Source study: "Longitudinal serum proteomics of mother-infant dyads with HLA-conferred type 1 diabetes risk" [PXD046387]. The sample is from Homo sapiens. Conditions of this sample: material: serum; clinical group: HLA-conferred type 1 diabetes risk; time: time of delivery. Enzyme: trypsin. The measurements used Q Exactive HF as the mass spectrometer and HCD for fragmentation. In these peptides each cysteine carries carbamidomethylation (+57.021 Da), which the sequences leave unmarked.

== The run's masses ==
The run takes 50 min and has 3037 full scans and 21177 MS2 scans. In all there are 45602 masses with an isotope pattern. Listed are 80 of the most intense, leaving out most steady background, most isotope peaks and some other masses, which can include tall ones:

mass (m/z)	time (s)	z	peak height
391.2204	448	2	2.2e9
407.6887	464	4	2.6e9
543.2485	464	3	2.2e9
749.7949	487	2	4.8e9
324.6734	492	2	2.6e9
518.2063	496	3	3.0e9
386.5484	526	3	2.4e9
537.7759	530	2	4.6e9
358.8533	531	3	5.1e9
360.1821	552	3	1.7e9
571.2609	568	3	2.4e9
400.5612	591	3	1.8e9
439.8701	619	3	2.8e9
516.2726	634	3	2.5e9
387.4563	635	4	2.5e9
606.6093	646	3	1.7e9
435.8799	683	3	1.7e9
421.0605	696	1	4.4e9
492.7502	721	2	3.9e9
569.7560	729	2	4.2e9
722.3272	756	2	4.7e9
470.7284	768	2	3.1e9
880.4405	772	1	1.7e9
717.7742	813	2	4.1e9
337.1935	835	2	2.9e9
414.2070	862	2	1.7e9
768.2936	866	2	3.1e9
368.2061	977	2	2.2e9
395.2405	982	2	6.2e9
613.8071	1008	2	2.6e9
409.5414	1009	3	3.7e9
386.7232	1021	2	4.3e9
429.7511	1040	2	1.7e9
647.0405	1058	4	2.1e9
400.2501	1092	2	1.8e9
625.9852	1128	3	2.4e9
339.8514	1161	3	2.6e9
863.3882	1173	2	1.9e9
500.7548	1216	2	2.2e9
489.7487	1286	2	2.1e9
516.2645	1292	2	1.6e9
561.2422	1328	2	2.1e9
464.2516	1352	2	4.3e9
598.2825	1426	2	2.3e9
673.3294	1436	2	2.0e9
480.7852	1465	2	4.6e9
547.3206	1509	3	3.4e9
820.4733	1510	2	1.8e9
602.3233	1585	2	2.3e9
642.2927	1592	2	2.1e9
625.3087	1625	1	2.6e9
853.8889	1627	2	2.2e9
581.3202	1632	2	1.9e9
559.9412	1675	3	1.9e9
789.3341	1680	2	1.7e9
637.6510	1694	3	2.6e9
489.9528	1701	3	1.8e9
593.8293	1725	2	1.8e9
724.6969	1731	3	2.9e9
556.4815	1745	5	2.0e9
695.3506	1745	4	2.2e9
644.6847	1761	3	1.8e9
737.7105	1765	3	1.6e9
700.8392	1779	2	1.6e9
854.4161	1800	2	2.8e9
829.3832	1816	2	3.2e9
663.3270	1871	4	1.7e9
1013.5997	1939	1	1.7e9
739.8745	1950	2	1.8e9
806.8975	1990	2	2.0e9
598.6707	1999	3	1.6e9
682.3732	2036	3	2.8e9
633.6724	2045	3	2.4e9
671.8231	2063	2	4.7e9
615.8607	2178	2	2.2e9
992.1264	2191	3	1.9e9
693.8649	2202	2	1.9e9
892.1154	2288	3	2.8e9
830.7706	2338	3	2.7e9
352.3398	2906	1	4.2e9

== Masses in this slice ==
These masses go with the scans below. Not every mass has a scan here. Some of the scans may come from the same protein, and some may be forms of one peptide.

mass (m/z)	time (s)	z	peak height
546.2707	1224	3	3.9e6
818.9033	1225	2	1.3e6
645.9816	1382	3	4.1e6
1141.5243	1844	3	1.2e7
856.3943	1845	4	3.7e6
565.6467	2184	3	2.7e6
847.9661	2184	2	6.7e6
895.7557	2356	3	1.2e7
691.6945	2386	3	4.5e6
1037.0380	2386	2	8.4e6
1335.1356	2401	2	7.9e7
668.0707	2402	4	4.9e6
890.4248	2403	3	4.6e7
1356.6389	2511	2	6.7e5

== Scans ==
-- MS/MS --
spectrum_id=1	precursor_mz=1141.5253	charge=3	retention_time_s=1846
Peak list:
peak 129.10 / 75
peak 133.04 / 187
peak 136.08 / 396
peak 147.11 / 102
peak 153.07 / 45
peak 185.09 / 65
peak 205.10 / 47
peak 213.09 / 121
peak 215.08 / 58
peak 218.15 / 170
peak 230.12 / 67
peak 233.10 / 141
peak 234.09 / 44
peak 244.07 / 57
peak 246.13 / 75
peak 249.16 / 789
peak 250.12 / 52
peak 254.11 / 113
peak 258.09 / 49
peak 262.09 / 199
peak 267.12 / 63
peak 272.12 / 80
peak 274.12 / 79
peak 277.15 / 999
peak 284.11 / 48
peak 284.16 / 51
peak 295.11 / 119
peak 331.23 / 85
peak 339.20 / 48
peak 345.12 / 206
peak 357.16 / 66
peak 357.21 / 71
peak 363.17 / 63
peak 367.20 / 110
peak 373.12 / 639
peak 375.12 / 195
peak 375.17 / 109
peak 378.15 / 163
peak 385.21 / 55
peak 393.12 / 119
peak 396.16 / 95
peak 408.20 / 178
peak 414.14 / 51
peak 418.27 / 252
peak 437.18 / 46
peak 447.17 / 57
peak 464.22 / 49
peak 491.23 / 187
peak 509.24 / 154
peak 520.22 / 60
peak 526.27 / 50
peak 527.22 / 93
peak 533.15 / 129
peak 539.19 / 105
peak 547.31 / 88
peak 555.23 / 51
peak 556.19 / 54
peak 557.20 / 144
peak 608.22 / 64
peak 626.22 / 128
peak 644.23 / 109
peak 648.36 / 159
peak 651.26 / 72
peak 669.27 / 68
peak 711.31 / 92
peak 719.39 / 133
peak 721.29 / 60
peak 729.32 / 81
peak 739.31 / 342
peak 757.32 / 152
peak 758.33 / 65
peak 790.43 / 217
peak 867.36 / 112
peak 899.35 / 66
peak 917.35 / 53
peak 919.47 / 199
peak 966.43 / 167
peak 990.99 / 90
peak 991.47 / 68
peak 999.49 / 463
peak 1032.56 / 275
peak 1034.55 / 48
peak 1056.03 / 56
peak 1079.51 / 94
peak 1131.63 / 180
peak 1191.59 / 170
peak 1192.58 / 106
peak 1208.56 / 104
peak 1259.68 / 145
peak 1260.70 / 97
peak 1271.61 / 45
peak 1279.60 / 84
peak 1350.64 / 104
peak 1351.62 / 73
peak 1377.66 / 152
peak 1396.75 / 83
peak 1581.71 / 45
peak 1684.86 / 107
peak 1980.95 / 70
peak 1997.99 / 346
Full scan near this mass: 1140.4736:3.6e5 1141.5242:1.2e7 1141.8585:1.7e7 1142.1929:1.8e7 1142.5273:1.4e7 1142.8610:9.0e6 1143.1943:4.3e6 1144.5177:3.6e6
What each peak is: 129.10 y(1)-18 | 133.04 immonium C(cam) | 136.08 immonium Y | 147.11 y(1) | 185.09 int. PS | 205.10 int. MT-28 | 213.09 int. PD | 215.08 int. MT-18 | 218.15 y(2) | 233.10 int. MT | 234.09 int. TC-28 | 244.07 int. TC-18 | 249.16 a(2) | 254.11 int. PSS-18 | 258.09 int. CP | 262.09 int. TC | 267.12 int. YM-28 | 272.12 int. PSS | 277.15 b(2) | 295.11 int. YM | 331.23 y(3) | 345.12 int. CPS | 373.12 int. CPD | 375.12 int. MTC-18 | 378.15 int. YMT-18 | 385.21 int. PSSI | 393.12 int. MTC | 396.16 int. YMT | 408.20 b(3) | 418.27 y(4) | 491.23 b(4)-18 | 509.24 b(4) | 533.15 int. CPDC | 547.31 y(5) | 557.20 int. PDCPS | 644.23 int. PDCPSS | 648.36 y(6) | 651.26 b(5)-18 | 669.27 b(5) | 719.39 y(7) | 790.43 y(8) | 919.47 y(9) | 990.99 y(19)-17^2 | 999.49 y(19)^2 | 1032.56 y(10) | 1056.03 y(20)^2 | 1131.63 y(11) | 1191.59 y(23)^2 | 1259.68 y(12) | 1271.61 y(24)^2 | 1377.66 y(26)^2 | 1396.75 y(13) | 1684.86 y(16) | 1980.95 y(19)-17 | 1997.99 y(19)
Proposed peptide: IYMTCPDCPSSIPTDSSNHQVLEAATESLAK
Conf.: almost certain
Not ruled out: n/a
Source protein: Fetuin-B (FETUB, Q9UGM5)

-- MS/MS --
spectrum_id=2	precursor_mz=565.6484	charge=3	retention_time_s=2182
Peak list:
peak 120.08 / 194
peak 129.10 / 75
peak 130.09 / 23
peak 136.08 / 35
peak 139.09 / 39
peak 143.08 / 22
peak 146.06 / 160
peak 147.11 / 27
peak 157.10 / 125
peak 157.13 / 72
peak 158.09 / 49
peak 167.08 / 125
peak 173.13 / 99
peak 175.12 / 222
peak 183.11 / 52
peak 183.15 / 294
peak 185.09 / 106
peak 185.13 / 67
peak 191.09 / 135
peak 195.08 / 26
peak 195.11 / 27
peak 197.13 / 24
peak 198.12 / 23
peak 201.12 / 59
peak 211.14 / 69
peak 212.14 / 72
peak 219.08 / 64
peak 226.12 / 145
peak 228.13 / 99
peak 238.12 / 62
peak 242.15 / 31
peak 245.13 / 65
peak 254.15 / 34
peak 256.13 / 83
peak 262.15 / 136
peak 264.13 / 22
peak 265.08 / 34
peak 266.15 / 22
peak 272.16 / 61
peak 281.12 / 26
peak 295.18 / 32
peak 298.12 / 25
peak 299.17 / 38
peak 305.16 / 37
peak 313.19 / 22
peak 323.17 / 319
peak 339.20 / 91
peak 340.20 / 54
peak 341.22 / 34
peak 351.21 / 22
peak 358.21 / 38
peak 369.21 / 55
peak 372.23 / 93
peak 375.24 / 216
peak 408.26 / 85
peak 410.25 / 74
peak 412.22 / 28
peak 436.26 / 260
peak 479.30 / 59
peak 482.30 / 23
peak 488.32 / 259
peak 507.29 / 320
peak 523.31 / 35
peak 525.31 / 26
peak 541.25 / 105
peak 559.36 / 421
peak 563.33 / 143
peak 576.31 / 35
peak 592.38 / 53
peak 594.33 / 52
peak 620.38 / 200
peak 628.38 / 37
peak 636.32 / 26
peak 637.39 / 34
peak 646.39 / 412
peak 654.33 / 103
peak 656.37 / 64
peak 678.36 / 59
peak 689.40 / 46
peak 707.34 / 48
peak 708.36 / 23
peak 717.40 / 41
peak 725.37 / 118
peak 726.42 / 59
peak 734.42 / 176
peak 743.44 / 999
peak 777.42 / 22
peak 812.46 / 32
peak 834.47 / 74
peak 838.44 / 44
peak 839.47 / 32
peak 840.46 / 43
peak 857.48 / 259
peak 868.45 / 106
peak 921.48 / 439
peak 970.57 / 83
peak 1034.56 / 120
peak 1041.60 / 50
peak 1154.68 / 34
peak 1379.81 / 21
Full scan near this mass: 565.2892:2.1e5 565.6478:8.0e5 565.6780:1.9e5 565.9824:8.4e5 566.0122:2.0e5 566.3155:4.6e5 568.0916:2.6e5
What each peak is: 157.10 int. SP-28 | 157.13 int. LA-28 | 158.09 y(1)-17 | 167.08 int. SP-18 | 173.13 int. LS-28 | 175.12 y(1) | 183.11 int. LS-18 | 185.09 int. SP | 185.13 int. LA | 191.09 a(2) | 195.11 int. PP | 198.12 int. PQ-28 | 201.12 int. LS | 219.08 b(2) | 226.12 int. PQ | 228.13 int. LN | 238.12 int. PSA-18 | 242.15 int. QL | 245.13 y(2)-17 | 254.15 int. SAL-18 | 256.13 int. PSA | 262.15 y(2) | 272.16 int. SAL | 298.12 b(3)-18 | 299.17 int. ALN | 313.19 int. QLA | 323.17 int. PPQ | 339.20 int. PQL | 358.21 y(3)-17 | 369.21 int. PSAL | 372.23 y(7)^2 | 375.24 y(3) | 412.22 int. LNPS | 436.26 int. PPQL | 482.30 int. PSALL | 488.32 y(4) | 507.29 int. PPQLA | 541.25 b(5) | 559.36 y(5) | 620.38 int. PPQLAL | 628.38 y(6)-18 | 636.32 b(6)-18 | 646.39 y(6) | 654.33 b(6) | 725.37 b(7) | 743.44 y(7) | 838.44 b(8) | 839.47 y(8)-18 | 840.46 y(8)-17 | 857.48 y(8) | 970.57 y(9) | 1041.60 y(10) | 1154.68 y(11) | 1379.81 y(13)
Proposed peptide: MSPPQLALNPSALLSR
Conf.: almost certain
Not ruled out: n/a
Source protein: Fetuin-B (FETUB, Q9UGM5)

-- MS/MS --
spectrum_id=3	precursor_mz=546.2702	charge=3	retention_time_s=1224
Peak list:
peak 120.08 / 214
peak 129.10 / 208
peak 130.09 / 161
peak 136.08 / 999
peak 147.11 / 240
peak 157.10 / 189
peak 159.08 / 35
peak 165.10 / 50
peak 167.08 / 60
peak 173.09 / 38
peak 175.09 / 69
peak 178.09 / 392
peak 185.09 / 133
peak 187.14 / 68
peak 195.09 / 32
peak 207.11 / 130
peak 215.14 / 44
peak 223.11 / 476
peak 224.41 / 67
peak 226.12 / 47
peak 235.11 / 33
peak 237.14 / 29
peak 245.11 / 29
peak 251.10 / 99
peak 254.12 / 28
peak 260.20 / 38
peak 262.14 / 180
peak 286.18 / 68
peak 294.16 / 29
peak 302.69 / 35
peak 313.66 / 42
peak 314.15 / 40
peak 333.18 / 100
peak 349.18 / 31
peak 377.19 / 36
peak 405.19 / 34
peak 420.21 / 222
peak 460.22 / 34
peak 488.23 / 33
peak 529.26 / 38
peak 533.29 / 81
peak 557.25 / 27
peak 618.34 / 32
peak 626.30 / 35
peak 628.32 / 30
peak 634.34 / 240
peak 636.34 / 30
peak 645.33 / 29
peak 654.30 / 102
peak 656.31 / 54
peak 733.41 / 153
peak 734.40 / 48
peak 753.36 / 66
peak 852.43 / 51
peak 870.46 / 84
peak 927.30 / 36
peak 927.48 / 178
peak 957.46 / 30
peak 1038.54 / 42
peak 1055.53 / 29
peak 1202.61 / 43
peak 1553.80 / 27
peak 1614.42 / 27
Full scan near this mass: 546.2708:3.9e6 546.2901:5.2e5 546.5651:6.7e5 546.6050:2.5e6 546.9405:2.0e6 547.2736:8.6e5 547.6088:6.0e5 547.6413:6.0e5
What each peak is: 120.08 immonium F | 129.10 y(1)-18 | 130.09 y(1)-17 | 136.08 immonium Y | 147.11 y(1) | 157.10 int. SP-28 | 159.08 int. SA | 167.08 int. SP-18 | 185.09 int. SP | 187.14 int. TI-28 | 195.09 int. GH | 207.11 int. SF-28 | 215.14 int. TI | 223.11 a(2) | 235.11 int. SF | 237.14 int. HV | 245.11 y(2)-17 | 251.10 b(2) | 262.14 y(2) | 294.16 int. GHV | 333.18 y(3) | 420.21 y(4) | 533.29 y(5) | 634.34 y(6) | 645.33 y(12)^2 | 654.30 int. PSFQGH | 733.41 y(7) | 870.46 y(8) | 927.48 y(9) | 1038.54 y(10)-17 | 1055.53 y(10) | 1202.61 y(11)
Proposed peptide: YSPSFQGHVTISADK
Conf.: almost certain
Not ruled out: n/a
Source protein: Immunoglobulin heavy variable 5-10-1 (IGHV5-10-1, A0A0J9YXX1)

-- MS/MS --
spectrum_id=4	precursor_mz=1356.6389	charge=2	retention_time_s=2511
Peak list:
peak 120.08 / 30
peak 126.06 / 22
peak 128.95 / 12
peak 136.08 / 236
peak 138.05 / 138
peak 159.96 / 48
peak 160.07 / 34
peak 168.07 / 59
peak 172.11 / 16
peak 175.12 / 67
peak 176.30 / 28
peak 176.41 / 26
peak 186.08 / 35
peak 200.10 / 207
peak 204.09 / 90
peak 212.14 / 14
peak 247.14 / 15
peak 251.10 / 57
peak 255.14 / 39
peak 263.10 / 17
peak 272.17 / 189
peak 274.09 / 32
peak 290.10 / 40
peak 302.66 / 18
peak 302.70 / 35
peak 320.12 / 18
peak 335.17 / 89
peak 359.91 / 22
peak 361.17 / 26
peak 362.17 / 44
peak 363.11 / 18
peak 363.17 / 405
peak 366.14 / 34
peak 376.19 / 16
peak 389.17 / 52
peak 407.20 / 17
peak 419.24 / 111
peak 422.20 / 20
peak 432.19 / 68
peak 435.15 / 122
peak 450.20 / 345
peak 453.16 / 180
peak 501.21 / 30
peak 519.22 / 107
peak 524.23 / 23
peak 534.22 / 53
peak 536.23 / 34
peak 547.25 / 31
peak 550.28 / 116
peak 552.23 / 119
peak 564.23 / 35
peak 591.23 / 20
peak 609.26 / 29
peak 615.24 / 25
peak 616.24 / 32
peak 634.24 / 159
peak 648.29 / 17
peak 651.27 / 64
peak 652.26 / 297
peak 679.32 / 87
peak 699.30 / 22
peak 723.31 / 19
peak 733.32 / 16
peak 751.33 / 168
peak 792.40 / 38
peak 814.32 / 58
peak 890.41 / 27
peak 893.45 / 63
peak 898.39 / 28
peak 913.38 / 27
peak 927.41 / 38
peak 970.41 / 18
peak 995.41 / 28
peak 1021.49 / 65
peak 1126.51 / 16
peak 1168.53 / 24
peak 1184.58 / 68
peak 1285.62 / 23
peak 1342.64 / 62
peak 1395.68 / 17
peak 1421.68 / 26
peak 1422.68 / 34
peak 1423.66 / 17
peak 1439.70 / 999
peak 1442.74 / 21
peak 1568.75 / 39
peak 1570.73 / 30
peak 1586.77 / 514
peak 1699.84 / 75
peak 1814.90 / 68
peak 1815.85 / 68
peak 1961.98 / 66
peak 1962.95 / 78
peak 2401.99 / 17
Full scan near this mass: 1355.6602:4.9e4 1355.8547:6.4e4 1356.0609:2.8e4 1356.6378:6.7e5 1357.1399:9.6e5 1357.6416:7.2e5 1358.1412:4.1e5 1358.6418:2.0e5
What each peak is: 120.08 immonium F | 136.08 immonium Y | 172.11 a(2) | 175.12 y(1) | 200.10 b(2) | 247.14 int. VF | 251.10 int. YS | 255.14 y(2)-17 | 263.10 int. FD | 272.17 y(2) | 290.10 int. SSD | 335.17 a(3) | 362.17 int. DVF | 363.17 b(3) | 376.19 int. FDI | 389.17 int. SSDV | 419.24 y(3) | 422.20 a(4) | 432.19 b(4)-18 | 450.20 b(4) | 453.16 int. YSSD | 519.22 b(5)-18 | 547.25 int. PGTYQ | 550.28 y(4) | 634.24 b(6)-18 | 652.26 b(6) | 679.32 y(5) | 733.32 b(7)-18 | 751.33 b(7) | 792.40 y(6) | 893.45 y(7) | 898.39 b(8) | 995.41 b(9)-18 | 1126.51 b(10) | 1184.58 y(9) | 1285.62 y(10) | 1342.64 y(11) | 1421.68 y(12)-18 | 1422.68 y(12)-17 | 1439.70 y(12) | 1568.75 y(13)-18 | 1586.77 y(13) | 1699.84 y(14)
Proposed peptide: (carb)-GVYSSDVFDIFPGTYQTLEMFPR
Conf.: highly likely
Not ruled out: n/a
Source protein: Ceruloplasmin (CP, P00450)

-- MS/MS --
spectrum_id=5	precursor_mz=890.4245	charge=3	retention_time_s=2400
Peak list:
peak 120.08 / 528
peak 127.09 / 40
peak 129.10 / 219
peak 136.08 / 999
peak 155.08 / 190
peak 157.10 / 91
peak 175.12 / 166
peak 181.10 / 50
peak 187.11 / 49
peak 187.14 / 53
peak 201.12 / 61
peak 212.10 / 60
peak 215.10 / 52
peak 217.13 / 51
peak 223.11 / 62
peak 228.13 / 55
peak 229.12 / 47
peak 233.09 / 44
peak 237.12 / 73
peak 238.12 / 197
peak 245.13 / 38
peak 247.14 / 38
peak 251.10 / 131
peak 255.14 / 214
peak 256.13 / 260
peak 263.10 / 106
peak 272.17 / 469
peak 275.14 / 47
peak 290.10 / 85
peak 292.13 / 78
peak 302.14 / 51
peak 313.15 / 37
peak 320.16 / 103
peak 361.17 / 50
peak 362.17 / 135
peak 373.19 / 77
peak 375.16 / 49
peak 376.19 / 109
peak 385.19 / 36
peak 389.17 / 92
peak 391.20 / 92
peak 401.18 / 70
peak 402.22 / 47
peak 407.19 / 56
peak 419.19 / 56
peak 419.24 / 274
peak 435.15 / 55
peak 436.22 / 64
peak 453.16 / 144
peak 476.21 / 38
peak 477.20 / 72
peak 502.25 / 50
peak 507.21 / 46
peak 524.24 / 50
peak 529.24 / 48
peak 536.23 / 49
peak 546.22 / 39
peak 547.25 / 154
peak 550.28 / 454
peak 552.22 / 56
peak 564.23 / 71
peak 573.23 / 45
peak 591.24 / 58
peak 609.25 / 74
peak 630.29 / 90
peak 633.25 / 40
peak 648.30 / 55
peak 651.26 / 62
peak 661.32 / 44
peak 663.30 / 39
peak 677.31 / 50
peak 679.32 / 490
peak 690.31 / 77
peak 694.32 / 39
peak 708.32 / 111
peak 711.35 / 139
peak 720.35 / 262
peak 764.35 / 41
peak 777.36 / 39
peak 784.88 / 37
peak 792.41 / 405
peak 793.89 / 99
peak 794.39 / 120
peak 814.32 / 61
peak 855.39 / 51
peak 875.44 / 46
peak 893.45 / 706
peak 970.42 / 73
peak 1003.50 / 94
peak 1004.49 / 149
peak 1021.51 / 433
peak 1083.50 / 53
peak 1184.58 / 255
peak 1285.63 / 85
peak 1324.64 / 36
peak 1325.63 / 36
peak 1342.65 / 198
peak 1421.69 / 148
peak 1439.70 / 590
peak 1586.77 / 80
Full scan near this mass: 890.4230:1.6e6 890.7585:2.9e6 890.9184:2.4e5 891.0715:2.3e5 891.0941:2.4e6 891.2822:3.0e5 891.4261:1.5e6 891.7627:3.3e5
Relative to scan 4, this peptide measures about 43.01 Da lighter. Recurring here: scan 4's y(5), y(6), y(7), y(9), y(10), y(11), y(12) and y(13). Shifted by that mass: that scan's b(2) to 157.10, b(3) to 320.16, b(4) to 407.19, b(6) to 609.25, b(7) to 708.32.
What each peak is: 120.08 immonium F | 127.09 int. PG-28 | 129.10 a(2) | 136.08 immonium Y | 155.08 int. PG | 157.10 b(2) | 175.12 y(1) | 187.11 int. DV-28 | 201.12 int. DI-28 | 215.10 int. DV | 217.13 int. FP-28 | 223.11 int. YS-28 | 229.12 int. DI | 233.09 int. YS-18 | 238.12 int. PGT-18 | 245.13 int. FP | 247.14 int. VF | 251.10 int. YS | 255.14 y(2)-17 | 256.13 int. PGT | 263.10 int. FD | 272.17 y(2) | 290.10 int. SSD | 292.13 int. YQ | 302.14 int. SDV | 320.16 b(3) | 362.17 int. DVF | 376.19 int. FDI | 389.17 int. SSDV | 402.22 y(3)-17 | 407.19 b(4) | 419.19 int. PGTY | 419.24 y(3) | 453.16 int. YSSD | 476.21 b(5)-18 | 477.20 int. DVFD | 502.25 y(8)-18^2 | 547.25 int. PGTYQ | 550.28 y(4) | 591.24 b(6)-18 | 609.25 b(6) | 648.30 int. PGTYQT | 661.32 y(5)-18 | 679.32 y(5) | 690.31 b(7)-18 | 708.32 b(7) | 711.35 y(12)-18^2 | 720.35 y(12)^2 | 784.88 y(13)-18^2 | 792.41 y(6) | 793.89 y(13)^2 | 794.39 y(13)^2+i | 855.39 b(8) | 875.44 y(7)-18 | 893.45 y(7) | 970.42 b(9) | 1003.50 y(8)-18 | 1004.49 y(8)-17 | 1021.51 y(8) | 1083.50 b(10) | 1184.58 y(9) | 1285.63 y(10) | 1324.64 y(11)-18 | 1325.63 y(11)-17 | 1342.65 y(11) | 1421.69 y(12)-18 | 1439.70 y(12) | 1586.77 y(13)
Proposed peptide: GVYSSDVFDIFPGTYQTLEMFPR
Conf.: almost certain
Not ruled out: n/a
Source protein: Ceruloplasmin (CP, P00450)

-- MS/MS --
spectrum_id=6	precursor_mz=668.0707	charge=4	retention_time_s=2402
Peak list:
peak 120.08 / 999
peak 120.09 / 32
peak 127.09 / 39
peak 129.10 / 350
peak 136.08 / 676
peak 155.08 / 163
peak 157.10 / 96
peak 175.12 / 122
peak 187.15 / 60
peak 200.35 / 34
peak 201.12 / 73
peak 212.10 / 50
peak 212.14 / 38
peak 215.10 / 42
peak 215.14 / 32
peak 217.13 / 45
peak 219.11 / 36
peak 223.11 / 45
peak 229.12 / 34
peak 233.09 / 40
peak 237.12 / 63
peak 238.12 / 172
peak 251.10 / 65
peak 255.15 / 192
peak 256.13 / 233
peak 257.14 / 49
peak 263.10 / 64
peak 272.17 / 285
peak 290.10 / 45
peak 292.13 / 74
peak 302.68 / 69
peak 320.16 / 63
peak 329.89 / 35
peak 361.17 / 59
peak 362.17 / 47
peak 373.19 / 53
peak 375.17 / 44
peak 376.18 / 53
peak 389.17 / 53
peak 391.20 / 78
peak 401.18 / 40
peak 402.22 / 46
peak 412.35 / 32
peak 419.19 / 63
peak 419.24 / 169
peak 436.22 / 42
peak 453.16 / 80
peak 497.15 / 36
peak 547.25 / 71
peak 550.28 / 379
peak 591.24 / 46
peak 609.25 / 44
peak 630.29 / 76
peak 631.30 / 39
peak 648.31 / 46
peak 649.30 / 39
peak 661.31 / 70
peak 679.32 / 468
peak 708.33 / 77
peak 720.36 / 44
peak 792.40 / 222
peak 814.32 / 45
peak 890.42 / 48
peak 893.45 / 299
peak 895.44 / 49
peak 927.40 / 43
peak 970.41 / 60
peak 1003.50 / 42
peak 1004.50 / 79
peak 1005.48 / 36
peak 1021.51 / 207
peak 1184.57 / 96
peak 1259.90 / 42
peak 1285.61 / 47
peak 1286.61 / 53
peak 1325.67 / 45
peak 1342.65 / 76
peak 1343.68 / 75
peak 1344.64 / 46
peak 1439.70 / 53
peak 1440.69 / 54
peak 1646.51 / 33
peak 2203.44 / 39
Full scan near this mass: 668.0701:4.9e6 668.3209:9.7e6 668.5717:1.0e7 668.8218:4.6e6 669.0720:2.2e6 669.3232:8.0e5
The same neutral mass as scan 5, in a different charge state and at about the same time. The peaks in common include that scan's y(4), y(5), y(6), y(7), y(8), y(9), y(11) and y(12).
What each peak is: 120.08 immonium F | 127.09 int. PG-28 | 129.10 a(2) | 136.08 immonium Y | 155.08 int. PG | 157.10 b(2) | 175.12 y(1) | 201.12 int. DI-28 | 215.10 int. DV | 223.11 int. YS-28 | 229.12 int. DI | 233.09 int. YS-18 | 238.12 int. PGT-18 | 251.10 int. YS | 255.15 y(2)-17 | 256.13 int. PGT | 263.10 int. FD | 272.17 y(2) | 290.10 int. SSD | 292.13 int. YQ | 320.16 b(3) | 362.17 int. DVF | 419.24 y(3) | 453.16 int. YSSD | 547.25 int. PGTYQ | 550.28 y(4) | 591.24 b(6)-18 | 609.25 b(6) | 661.31 y(5)-18 | 679.32 y(5) | 708.33 b(7) | 792.40 y(6) | 890.42 p^3 | 893.45 y(7) | 970.41 b(9) | 1003.50 y(8)-18 | 1004.50 y(8)-17 | 1021.51 y(8) | 1184.57 y(9) | 1342.65 y(11) | 1439.70 y(12)
Proposed peptide: GVYSSDVFDIFPGTYQTLEMFPR
Conf.: almost certain
Not ruled out: n/a
Source protein: Ceruloplasmin (CP, P00450)

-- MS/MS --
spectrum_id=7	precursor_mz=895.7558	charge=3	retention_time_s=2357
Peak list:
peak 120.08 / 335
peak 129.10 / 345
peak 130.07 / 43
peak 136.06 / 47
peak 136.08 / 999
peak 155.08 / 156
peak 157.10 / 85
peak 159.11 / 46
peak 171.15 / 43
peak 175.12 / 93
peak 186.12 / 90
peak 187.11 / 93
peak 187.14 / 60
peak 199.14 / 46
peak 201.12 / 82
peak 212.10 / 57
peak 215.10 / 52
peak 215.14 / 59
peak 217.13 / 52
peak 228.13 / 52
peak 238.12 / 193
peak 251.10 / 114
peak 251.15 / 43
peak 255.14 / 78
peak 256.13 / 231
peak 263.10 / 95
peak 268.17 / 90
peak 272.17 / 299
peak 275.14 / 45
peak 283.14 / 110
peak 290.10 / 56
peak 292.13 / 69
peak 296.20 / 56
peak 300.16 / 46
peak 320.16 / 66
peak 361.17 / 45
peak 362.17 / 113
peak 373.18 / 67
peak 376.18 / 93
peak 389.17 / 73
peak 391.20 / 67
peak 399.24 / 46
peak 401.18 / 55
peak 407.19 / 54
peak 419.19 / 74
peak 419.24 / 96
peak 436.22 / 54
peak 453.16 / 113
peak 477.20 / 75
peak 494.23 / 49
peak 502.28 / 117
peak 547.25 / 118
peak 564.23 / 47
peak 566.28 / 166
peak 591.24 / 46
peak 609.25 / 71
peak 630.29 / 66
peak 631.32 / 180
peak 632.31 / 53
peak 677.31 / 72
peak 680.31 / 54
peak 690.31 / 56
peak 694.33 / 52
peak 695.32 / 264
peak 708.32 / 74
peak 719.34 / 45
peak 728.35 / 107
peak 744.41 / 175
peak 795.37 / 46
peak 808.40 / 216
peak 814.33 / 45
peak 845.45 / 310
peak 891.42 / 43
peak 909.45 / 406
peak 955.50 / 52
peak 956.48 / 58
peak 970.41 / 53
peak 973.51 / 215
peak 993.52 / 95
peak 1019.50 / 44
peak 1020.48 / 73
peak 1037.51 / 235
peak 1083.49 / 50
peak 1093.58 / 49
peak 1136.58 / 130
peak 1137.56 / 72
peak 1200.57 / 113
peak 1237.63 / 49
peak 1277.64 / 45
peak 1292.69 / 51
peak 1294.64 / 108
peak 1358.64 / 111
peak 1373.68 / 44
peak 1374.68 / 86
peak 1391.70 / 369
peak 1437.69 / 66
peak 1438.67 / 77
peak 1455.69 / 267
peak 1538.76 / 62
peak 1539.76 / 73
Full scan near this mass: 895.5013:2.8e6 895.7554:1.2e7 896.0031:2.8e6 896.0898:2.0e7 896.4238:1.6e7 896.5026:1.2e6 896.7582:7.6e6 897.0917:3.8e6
Relative to scan 6, the neutral mass is about 15.99 Da heavier. The peaks in common include scan 6's b(2), b(3), b(6), b(7), b(9), y(1), y(2) and y(3). Shifted by that mass: scan 6's y(4) to 566.28, y(5) to 695.32, y(6) to 808.40, y(7) to 909.45, y(8) to 1037.51.
What each peak is: 120.08 immonium F | 129.10 a(2) | 136.08 immonium Y | 155.08 int. PG | 157.10 b(2) | 175.12 y(1) | 187.11 int. DV-28 | 187.14 int. TL-28 | 215.10 int. DV | 215.14 int. TL | 238.12 int. PGT-18 | 251.10 int. YS | 255.14 y(2)-17 | 256.13 int. PGT | 263.10 int. FD | 272.17 y(2) | 290.10 int. SSD | 292.13 int. YQ | 320.16 b(3) | 362.17 int. DVF | 376.18 int. FDI | 389.17 int. SSDV | 407.19 b(4) | 419.19 int. PGTY | 419.24 y(3) | 453.16 int. YSSD | 477.20 int. DVFD | 502.28 y(4)-64 | 547.25 int. PGTYQ | 566.28 y(4) | 591.24 b(6)-18 | 609.25 b(6) | 631.32 y(5)-64 | 677.31 y(5)-18 | 690.31 b(7)-18 | 695.32 y(5) | 708.32 b(7) | 719.34 y(12)-18^2 | 728.35 y(12)^2 | 744.41 y(6)-64 | 808.40 y(6) | 845.45 y(7)-64 | 909.45 y(7) | 970.41 b(9) | 973.51 y(8)-64 | 1019.50 y(8)-18 | 1020.48 y(8)-17 | 1037.51 y(8) | 1083.49 b(10) | 1136.58 y(9)-64 | 1200.57 y(9) | 1294.64 y(11)-64 | 1358.64 y(11) | 1391.70 y(12)-64 | 1437.69 y(12)-18 | 1438.67 y(12)-17 | 1455.69 y(12) | 1538.76 y(13)-64 | 1539.76 y(13)-64+i
Proposed peptide: GVYSSDVFDIFPGTYQTLEM(ox)FPR
Conf.: almost certain
Not ruled out: n/a
Source protein: Ceruloplasmin (CP, P00450)

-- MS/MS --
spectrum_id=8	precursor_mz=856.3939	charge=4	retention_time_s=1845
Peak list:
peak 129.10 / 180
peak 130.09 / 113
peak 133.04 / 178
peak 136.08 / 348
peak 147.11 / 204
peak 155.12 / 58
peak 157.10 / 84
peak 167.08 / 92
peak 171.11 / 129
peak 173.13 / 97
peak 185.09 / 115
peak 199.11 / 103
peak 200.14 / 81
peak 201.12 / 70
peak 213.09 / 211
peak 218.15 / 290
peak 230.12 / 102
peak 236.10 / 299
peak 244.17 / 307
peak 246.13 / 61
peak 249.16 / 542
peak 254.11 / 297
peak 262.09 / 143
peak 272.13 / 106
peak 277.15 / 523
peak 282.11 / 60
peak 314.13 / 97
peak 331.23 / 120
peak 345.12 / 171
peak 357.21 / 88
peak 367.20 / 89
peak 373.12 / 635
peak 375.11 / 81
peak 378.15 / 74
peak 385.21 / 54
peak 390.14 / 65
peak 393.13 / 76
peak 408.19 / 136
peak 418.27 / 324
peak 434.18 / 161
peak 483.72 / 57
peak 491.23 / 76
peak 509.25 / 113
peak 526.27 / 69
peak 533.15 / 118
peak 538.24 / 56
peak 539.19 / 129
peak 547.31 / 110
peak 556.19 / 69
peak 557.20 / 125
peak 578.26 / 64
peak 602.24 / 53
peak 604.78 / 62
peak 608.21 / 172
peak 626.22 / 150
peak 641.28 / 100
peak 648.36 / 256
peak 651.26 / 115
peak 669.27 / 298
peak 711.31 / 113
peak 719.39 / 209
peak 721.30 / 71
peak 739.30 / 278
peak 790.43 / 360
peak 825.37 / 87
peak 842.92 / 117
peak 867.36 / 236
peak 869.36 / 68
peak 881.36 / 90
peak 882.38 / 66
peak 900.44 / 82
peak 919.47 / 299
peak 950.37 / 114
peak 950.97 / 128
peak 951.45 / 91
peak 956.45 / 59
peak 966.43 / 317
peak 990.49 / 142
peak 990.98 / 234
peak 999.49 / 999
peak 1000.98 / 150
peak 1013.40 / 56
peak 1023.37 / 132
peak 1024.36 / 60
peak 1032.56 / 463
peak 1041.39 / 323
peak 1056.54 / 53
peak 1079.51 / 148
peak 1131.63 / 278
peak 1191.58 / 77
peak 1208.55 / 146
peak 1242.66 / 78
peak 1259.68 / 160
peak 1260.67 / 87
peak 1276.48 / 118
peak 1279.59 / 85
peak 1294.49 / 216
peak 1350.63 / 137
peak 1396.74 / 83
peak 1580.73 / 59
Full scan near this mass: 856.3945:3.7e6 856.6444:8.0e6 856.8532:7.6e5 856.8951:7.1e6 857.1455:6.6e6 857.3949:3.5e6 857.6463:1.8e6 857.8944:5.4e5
The same neutral mass as scan 1, at another charge and at about the same time. Recurring here: that scan's y(8), y(9), y(10), y(11), y(12), y(13), y(19)^2 and y(23)^2.
What each peak is: 129.10 y(1)-18 | 130.09 y(1)-17 | 133.04 immonium C(cam) | 136.08 immonium Y | 147.11 y(1) | 157.10 int. PS-28 | 167.08 int. PS-18 | 171.11 int. PT-28 | 185.09 int. PS | 199.11 int. PT | 200.14 y(2)-18 | 201.12 y(2)-17 | 213.09 int. PD | 218.15 y(2) | 249.16 a(2) | 254.11 int. PSS-18 | 262.09 int. TC | 272.13 int. PSS | 277.15 b(2) | 314.13 int. PTD | 331.23 y(3) | 345.12 int. CPS | 373.12 int. CPD | 375.11 int. MTC-18 | 385.21 int. PSSI | 393.13 int. MTC | 408.19 b(3) | 418.27 y(4) | 491.23 b(4)-18 | 509.25 b(4) | 533.15 int. CPDC | 547.31 y(5) | 556.19 int. YMTC | 557.20 int. PDCPS | 602.24 int. PTDSSN | 641.28 a(5) | 648.36 y(6) | 651.26 b(5)-18 | 669.27 b(5) | 719.39 y(7) | 790.43 y(8) | 842.92 y(16)^2 | 881.36 b(7) | 900.44 y(17)^2 | 919.47 y(9) | 950.97 y(18)^2 | 990.49 y(19)-18^2 | 990.98 y(19)-17^2 | 999.49 y(19)^2 | 1023.37 b(8)-18 | 1032.56 y(10) | 1041.39 b(8) | 1131.63 y(11) | 1191.58 y(23)^2 | 1242.66 y(12)-17 | 1259.68 y(12) | 1294.49 b(11)-18 | 1396.74 y(13)
Proposed peptide: IYMTCPDCPSSIPTDSSNHQVLEAATESLAK
Conf.: almost certain
Not ruled out: n/a
Source protein: Fetuin-B (FETUB, Q9UGM5)

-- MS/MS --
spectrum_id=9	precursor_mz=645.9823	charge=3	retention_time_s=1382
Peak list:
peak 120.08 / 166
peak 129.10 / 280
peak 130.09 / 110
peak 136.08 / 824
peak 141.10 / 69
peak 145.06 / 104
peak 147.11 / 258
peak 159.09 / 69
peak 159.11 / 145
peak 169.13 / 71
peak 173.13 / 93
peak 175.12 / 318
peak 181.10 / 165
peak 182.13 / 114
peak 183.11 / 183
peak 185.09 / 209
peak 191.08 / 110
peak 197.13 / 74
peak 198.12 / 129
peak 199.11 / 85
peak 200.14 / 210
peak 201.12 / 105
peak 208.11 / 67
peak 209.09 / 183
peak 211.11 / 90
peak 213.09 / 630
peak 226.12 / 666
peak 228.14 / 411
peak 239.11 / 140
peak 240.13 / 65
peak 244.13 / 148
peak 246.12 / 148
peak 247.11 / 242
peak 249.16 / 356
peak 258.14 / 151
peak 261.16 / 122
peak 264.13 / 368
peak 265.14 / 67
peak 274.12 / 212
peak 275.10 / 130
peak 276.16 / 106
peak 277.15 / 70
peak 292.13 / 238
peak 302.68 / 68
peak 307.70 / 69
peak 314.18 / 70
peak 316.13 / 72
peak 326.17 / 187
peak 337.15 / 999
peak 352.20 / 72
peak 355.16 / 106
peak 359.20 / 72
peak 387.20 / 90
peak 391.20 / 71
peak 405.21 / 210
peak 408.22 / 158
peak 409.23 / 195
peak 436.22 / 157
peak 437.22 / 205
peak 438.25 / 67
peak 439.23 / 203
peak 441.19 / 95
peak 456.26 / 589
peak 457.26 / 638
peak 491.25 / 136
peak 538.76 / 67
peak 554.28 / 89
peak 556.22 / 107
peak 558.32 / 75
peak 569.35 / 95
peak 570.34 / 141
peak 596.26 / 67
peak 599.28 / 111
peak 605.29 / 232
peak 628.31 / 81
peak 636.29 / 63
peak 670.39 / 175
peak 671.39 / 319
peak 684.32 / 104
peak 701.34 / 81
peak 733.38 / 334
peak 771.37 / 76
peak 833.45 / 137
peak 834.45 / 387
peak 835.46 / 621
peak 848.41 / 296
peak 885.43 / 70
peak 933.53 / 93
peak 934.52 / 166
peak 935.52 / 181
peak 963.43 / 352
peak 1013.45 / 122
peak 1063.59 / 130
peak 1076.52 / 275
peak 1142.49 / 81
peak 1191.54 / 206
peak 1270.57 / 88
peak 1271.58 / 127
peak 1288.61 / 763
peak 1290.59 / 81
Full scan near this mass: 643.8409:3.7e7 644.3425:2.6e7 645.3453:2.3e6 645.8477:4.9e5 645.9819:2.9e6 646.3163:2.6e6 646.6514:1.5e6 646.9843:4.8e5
What each peak is: 129.10 y(1)-18 | 130.09 y(1)-17 | 136.08 immonium Y | 145.06 b(2) | 147.11 y(1) | 226.12 b(3)-18 | 244.13 b(3) | 246.12 y(4)^2 | 258.14 y(2)-18 | 276.16 y(2) | 326.17 int. LPD | 355.16 b(4)-17 | 391.20 int. VQY | 405.21 int. QYL | 491.25 y(4) | 538.76 y(9)^2 | 556.22 int. PDLDD | 605.29 y(5) | 636.29 y(11)-17^2 | 684.32 int. PDLDDK | 701.34 y(12)^2 | 733.38 y(6) | 848.41 y(7) | 963.43 y(8) | 1076.52 y(9) | 1191.54 y(10) | 1270.57 y(11)-18 | 1271.58 y(11)-17 | 1288.61 y(11)
Proposed peptide: GSVQYLPDLDDKNSQEK
Conf.: almost certain
Not ruled out: n/a
Source protein: Fetuin-B (FETUB, Q9UGM5)

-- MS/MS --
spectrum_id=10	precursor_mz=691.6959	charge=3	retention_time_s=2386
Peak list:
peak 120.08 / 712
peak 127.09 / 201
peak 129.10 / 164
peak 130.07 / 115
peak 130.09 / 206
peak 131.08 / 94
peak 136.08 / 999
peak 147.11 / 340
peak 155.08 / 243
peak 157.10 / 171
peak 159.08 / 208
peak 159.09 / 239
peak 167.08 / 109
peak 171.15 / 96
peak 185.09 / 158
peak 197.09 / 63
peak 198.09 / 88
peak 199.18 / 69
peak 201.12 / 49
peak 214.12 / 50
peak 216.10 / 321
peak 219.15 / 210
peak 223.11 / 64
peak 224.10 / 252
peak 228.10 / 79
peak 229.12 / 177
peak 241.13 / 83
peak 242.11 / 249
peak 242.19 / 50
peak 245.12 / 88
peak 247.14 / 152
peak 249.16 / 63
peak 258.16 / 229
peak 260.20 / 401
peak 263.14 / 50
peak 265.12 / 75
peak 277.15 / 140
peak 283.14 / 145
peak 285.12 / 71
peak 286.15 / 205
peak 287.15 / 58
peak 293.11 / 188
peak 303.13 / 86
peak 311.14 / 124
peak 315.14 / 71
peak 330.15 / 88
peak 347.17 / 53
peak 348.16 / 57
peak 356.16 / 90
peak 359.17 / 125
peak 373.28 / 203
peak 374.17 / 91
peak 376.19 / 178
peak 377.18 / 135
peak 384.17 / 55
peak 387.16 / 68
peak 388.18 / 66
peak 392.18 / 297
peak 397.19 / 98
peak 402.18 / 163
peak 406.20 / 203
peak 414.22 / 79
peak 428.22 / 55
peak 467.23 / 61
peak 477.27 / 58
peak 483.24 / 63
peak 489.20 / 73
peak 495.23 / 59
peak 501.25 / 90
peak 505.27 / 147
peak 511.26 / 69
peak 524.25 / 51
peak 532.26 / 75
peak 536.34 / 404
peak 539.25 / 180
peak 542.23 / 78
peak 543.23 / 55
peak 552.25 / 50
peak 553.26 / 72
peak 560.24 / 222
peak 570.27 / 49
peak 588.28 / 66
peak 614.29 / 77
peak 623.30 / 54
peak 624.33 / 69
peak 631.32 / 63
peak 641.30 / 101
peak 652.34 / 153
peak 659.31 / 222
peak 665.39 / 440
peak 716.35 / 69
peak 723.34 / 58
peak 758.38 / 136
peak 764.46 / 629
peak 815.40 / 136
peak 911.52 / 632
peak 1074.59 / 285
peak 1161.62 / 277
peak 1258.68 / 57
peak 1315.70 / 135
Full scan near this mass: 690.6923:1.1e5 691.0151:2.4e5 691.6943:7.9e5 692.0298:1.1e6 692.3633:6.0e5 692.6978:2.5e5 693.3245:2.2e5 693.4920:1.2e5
What each peak is: 120.08 immonium F | 127.09 int. GP-28 | 129.10 y(1)-18 | 130.09 y(1)-17 | 131.08 a(2) | 136.08 immonium Y | 147.11 y(1) | 155.08 int. GP | 157.10 int. VG | 159.08 b(2) | 159.09 immonium W | 167.08 int. PS-18 | 185.09 int. PS | 198.09 int. SQ-18 | 201.12 int. VE-28 | 216.10 int. SQ | 219.15 int. FV-28 | 224.10 int. GPS-18 | 228.10 b(3)-18 | 229.12 int. VE | 242.11 int. GPS | 242.19 y(2)-18 | 247.14 int. FV | 249.16 int. YL-28 | 258.16 int. WV-28 | 260.20 y(2) | 265.12 int. EY-28 | 277.15 int. YL | 283.14 int. YF-28 | 285.12 int. SSQ-18 | 286.15 int. WV | 287.15 int. QW-28 | 293.11 int. EY | 303.13 int. SSQ | 311.14 int. YF | 315.14 int. QW | 330.15 int. PSY-18 | 348.16 int. PSY | 356.16 b(4)-18 | 373.28 y(3) | 374.17 b(4) | 376.19 int. FVE | 384.17 int. SQW-18 | 392.18 int. VEY | 402.18 int. SQW | 406.20 int. EYL | 414.22 int. QWV | 495.23 int. PSYF | 501.25 int. SQWV | 505.27 int. VEYL | 536.34 y(4) | 539.25 int. YFVE | 542.23 b(5)-18 | 560.24 b(5) | 631.32 a(6) | 641.30 b(6)-18 | 659.31 b(6) | 665.39 y(5) | 758.38 b(7) | 764.46 y(6) | 815.40 b(8) | 911.52 y(7) | 1074.59 y(8) | 1161.62 y(9) | 1258.68 y(10) | 1315.70 y(11)
Proposed peptide: ASSQWVVGPSYFVEYLIK
Conf.: almost certain
Not ruled out: n/a
Source protein: Fetuin-B (FETUB, Q9UGM5)

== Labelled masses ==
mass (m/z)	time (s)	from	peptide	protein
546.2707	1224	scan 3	YSPSFQGHVTISADK	IGHV5-10-1
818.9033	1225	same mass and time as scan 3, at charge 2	YSPSFQGHVTISADK	IGHV5-10-1
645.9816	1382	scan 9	GSVQYLPDLDDKNSQEK	FETUB
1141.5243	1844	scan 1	IYMTCPDCPSSIPTDSSNHQVLEAATESLAK	FETUB
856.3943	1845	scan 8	IYMTCPDCPSSIPTDSSNHQVLEAATESLAK	FETUB
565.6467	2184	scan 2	MSPPQLALNPSALLSR	FETUB
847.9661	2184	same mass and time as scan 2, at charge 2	MSPPQLALNPSALLSR	FETUB
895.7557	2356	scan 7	GVYSSDVFDIFPGTYQTLEM(ox)FPR	CP
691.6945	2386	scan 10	ASSQWVVGPSYFVEYLIK	FETUB
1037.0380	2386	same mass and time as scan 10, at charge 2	ASSQWVVGPSYFVEYLIK	FETUB
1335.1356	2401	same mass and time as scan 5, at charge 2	GVYSSDVFDIFPGTYQTLEMFPR	CP
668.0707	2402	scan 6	GVYSSDVFDIFPGTYQTLEMFPR	CP
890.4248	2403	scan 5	GVYSSDVFDIFPGTYQTLEMFPR	CP
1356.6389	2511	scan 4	(carb)-GVYSSDVFDIFPGTYQTLEMFPR	CP

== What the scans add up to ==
- Scans 1, 2, 8, 9 and 10: 4 peptides of Fetuin-B (FETUB, Q9UGM5). These scans cover residues 19-34, 147-177, 195-212 and 302-318 of its 382 residues.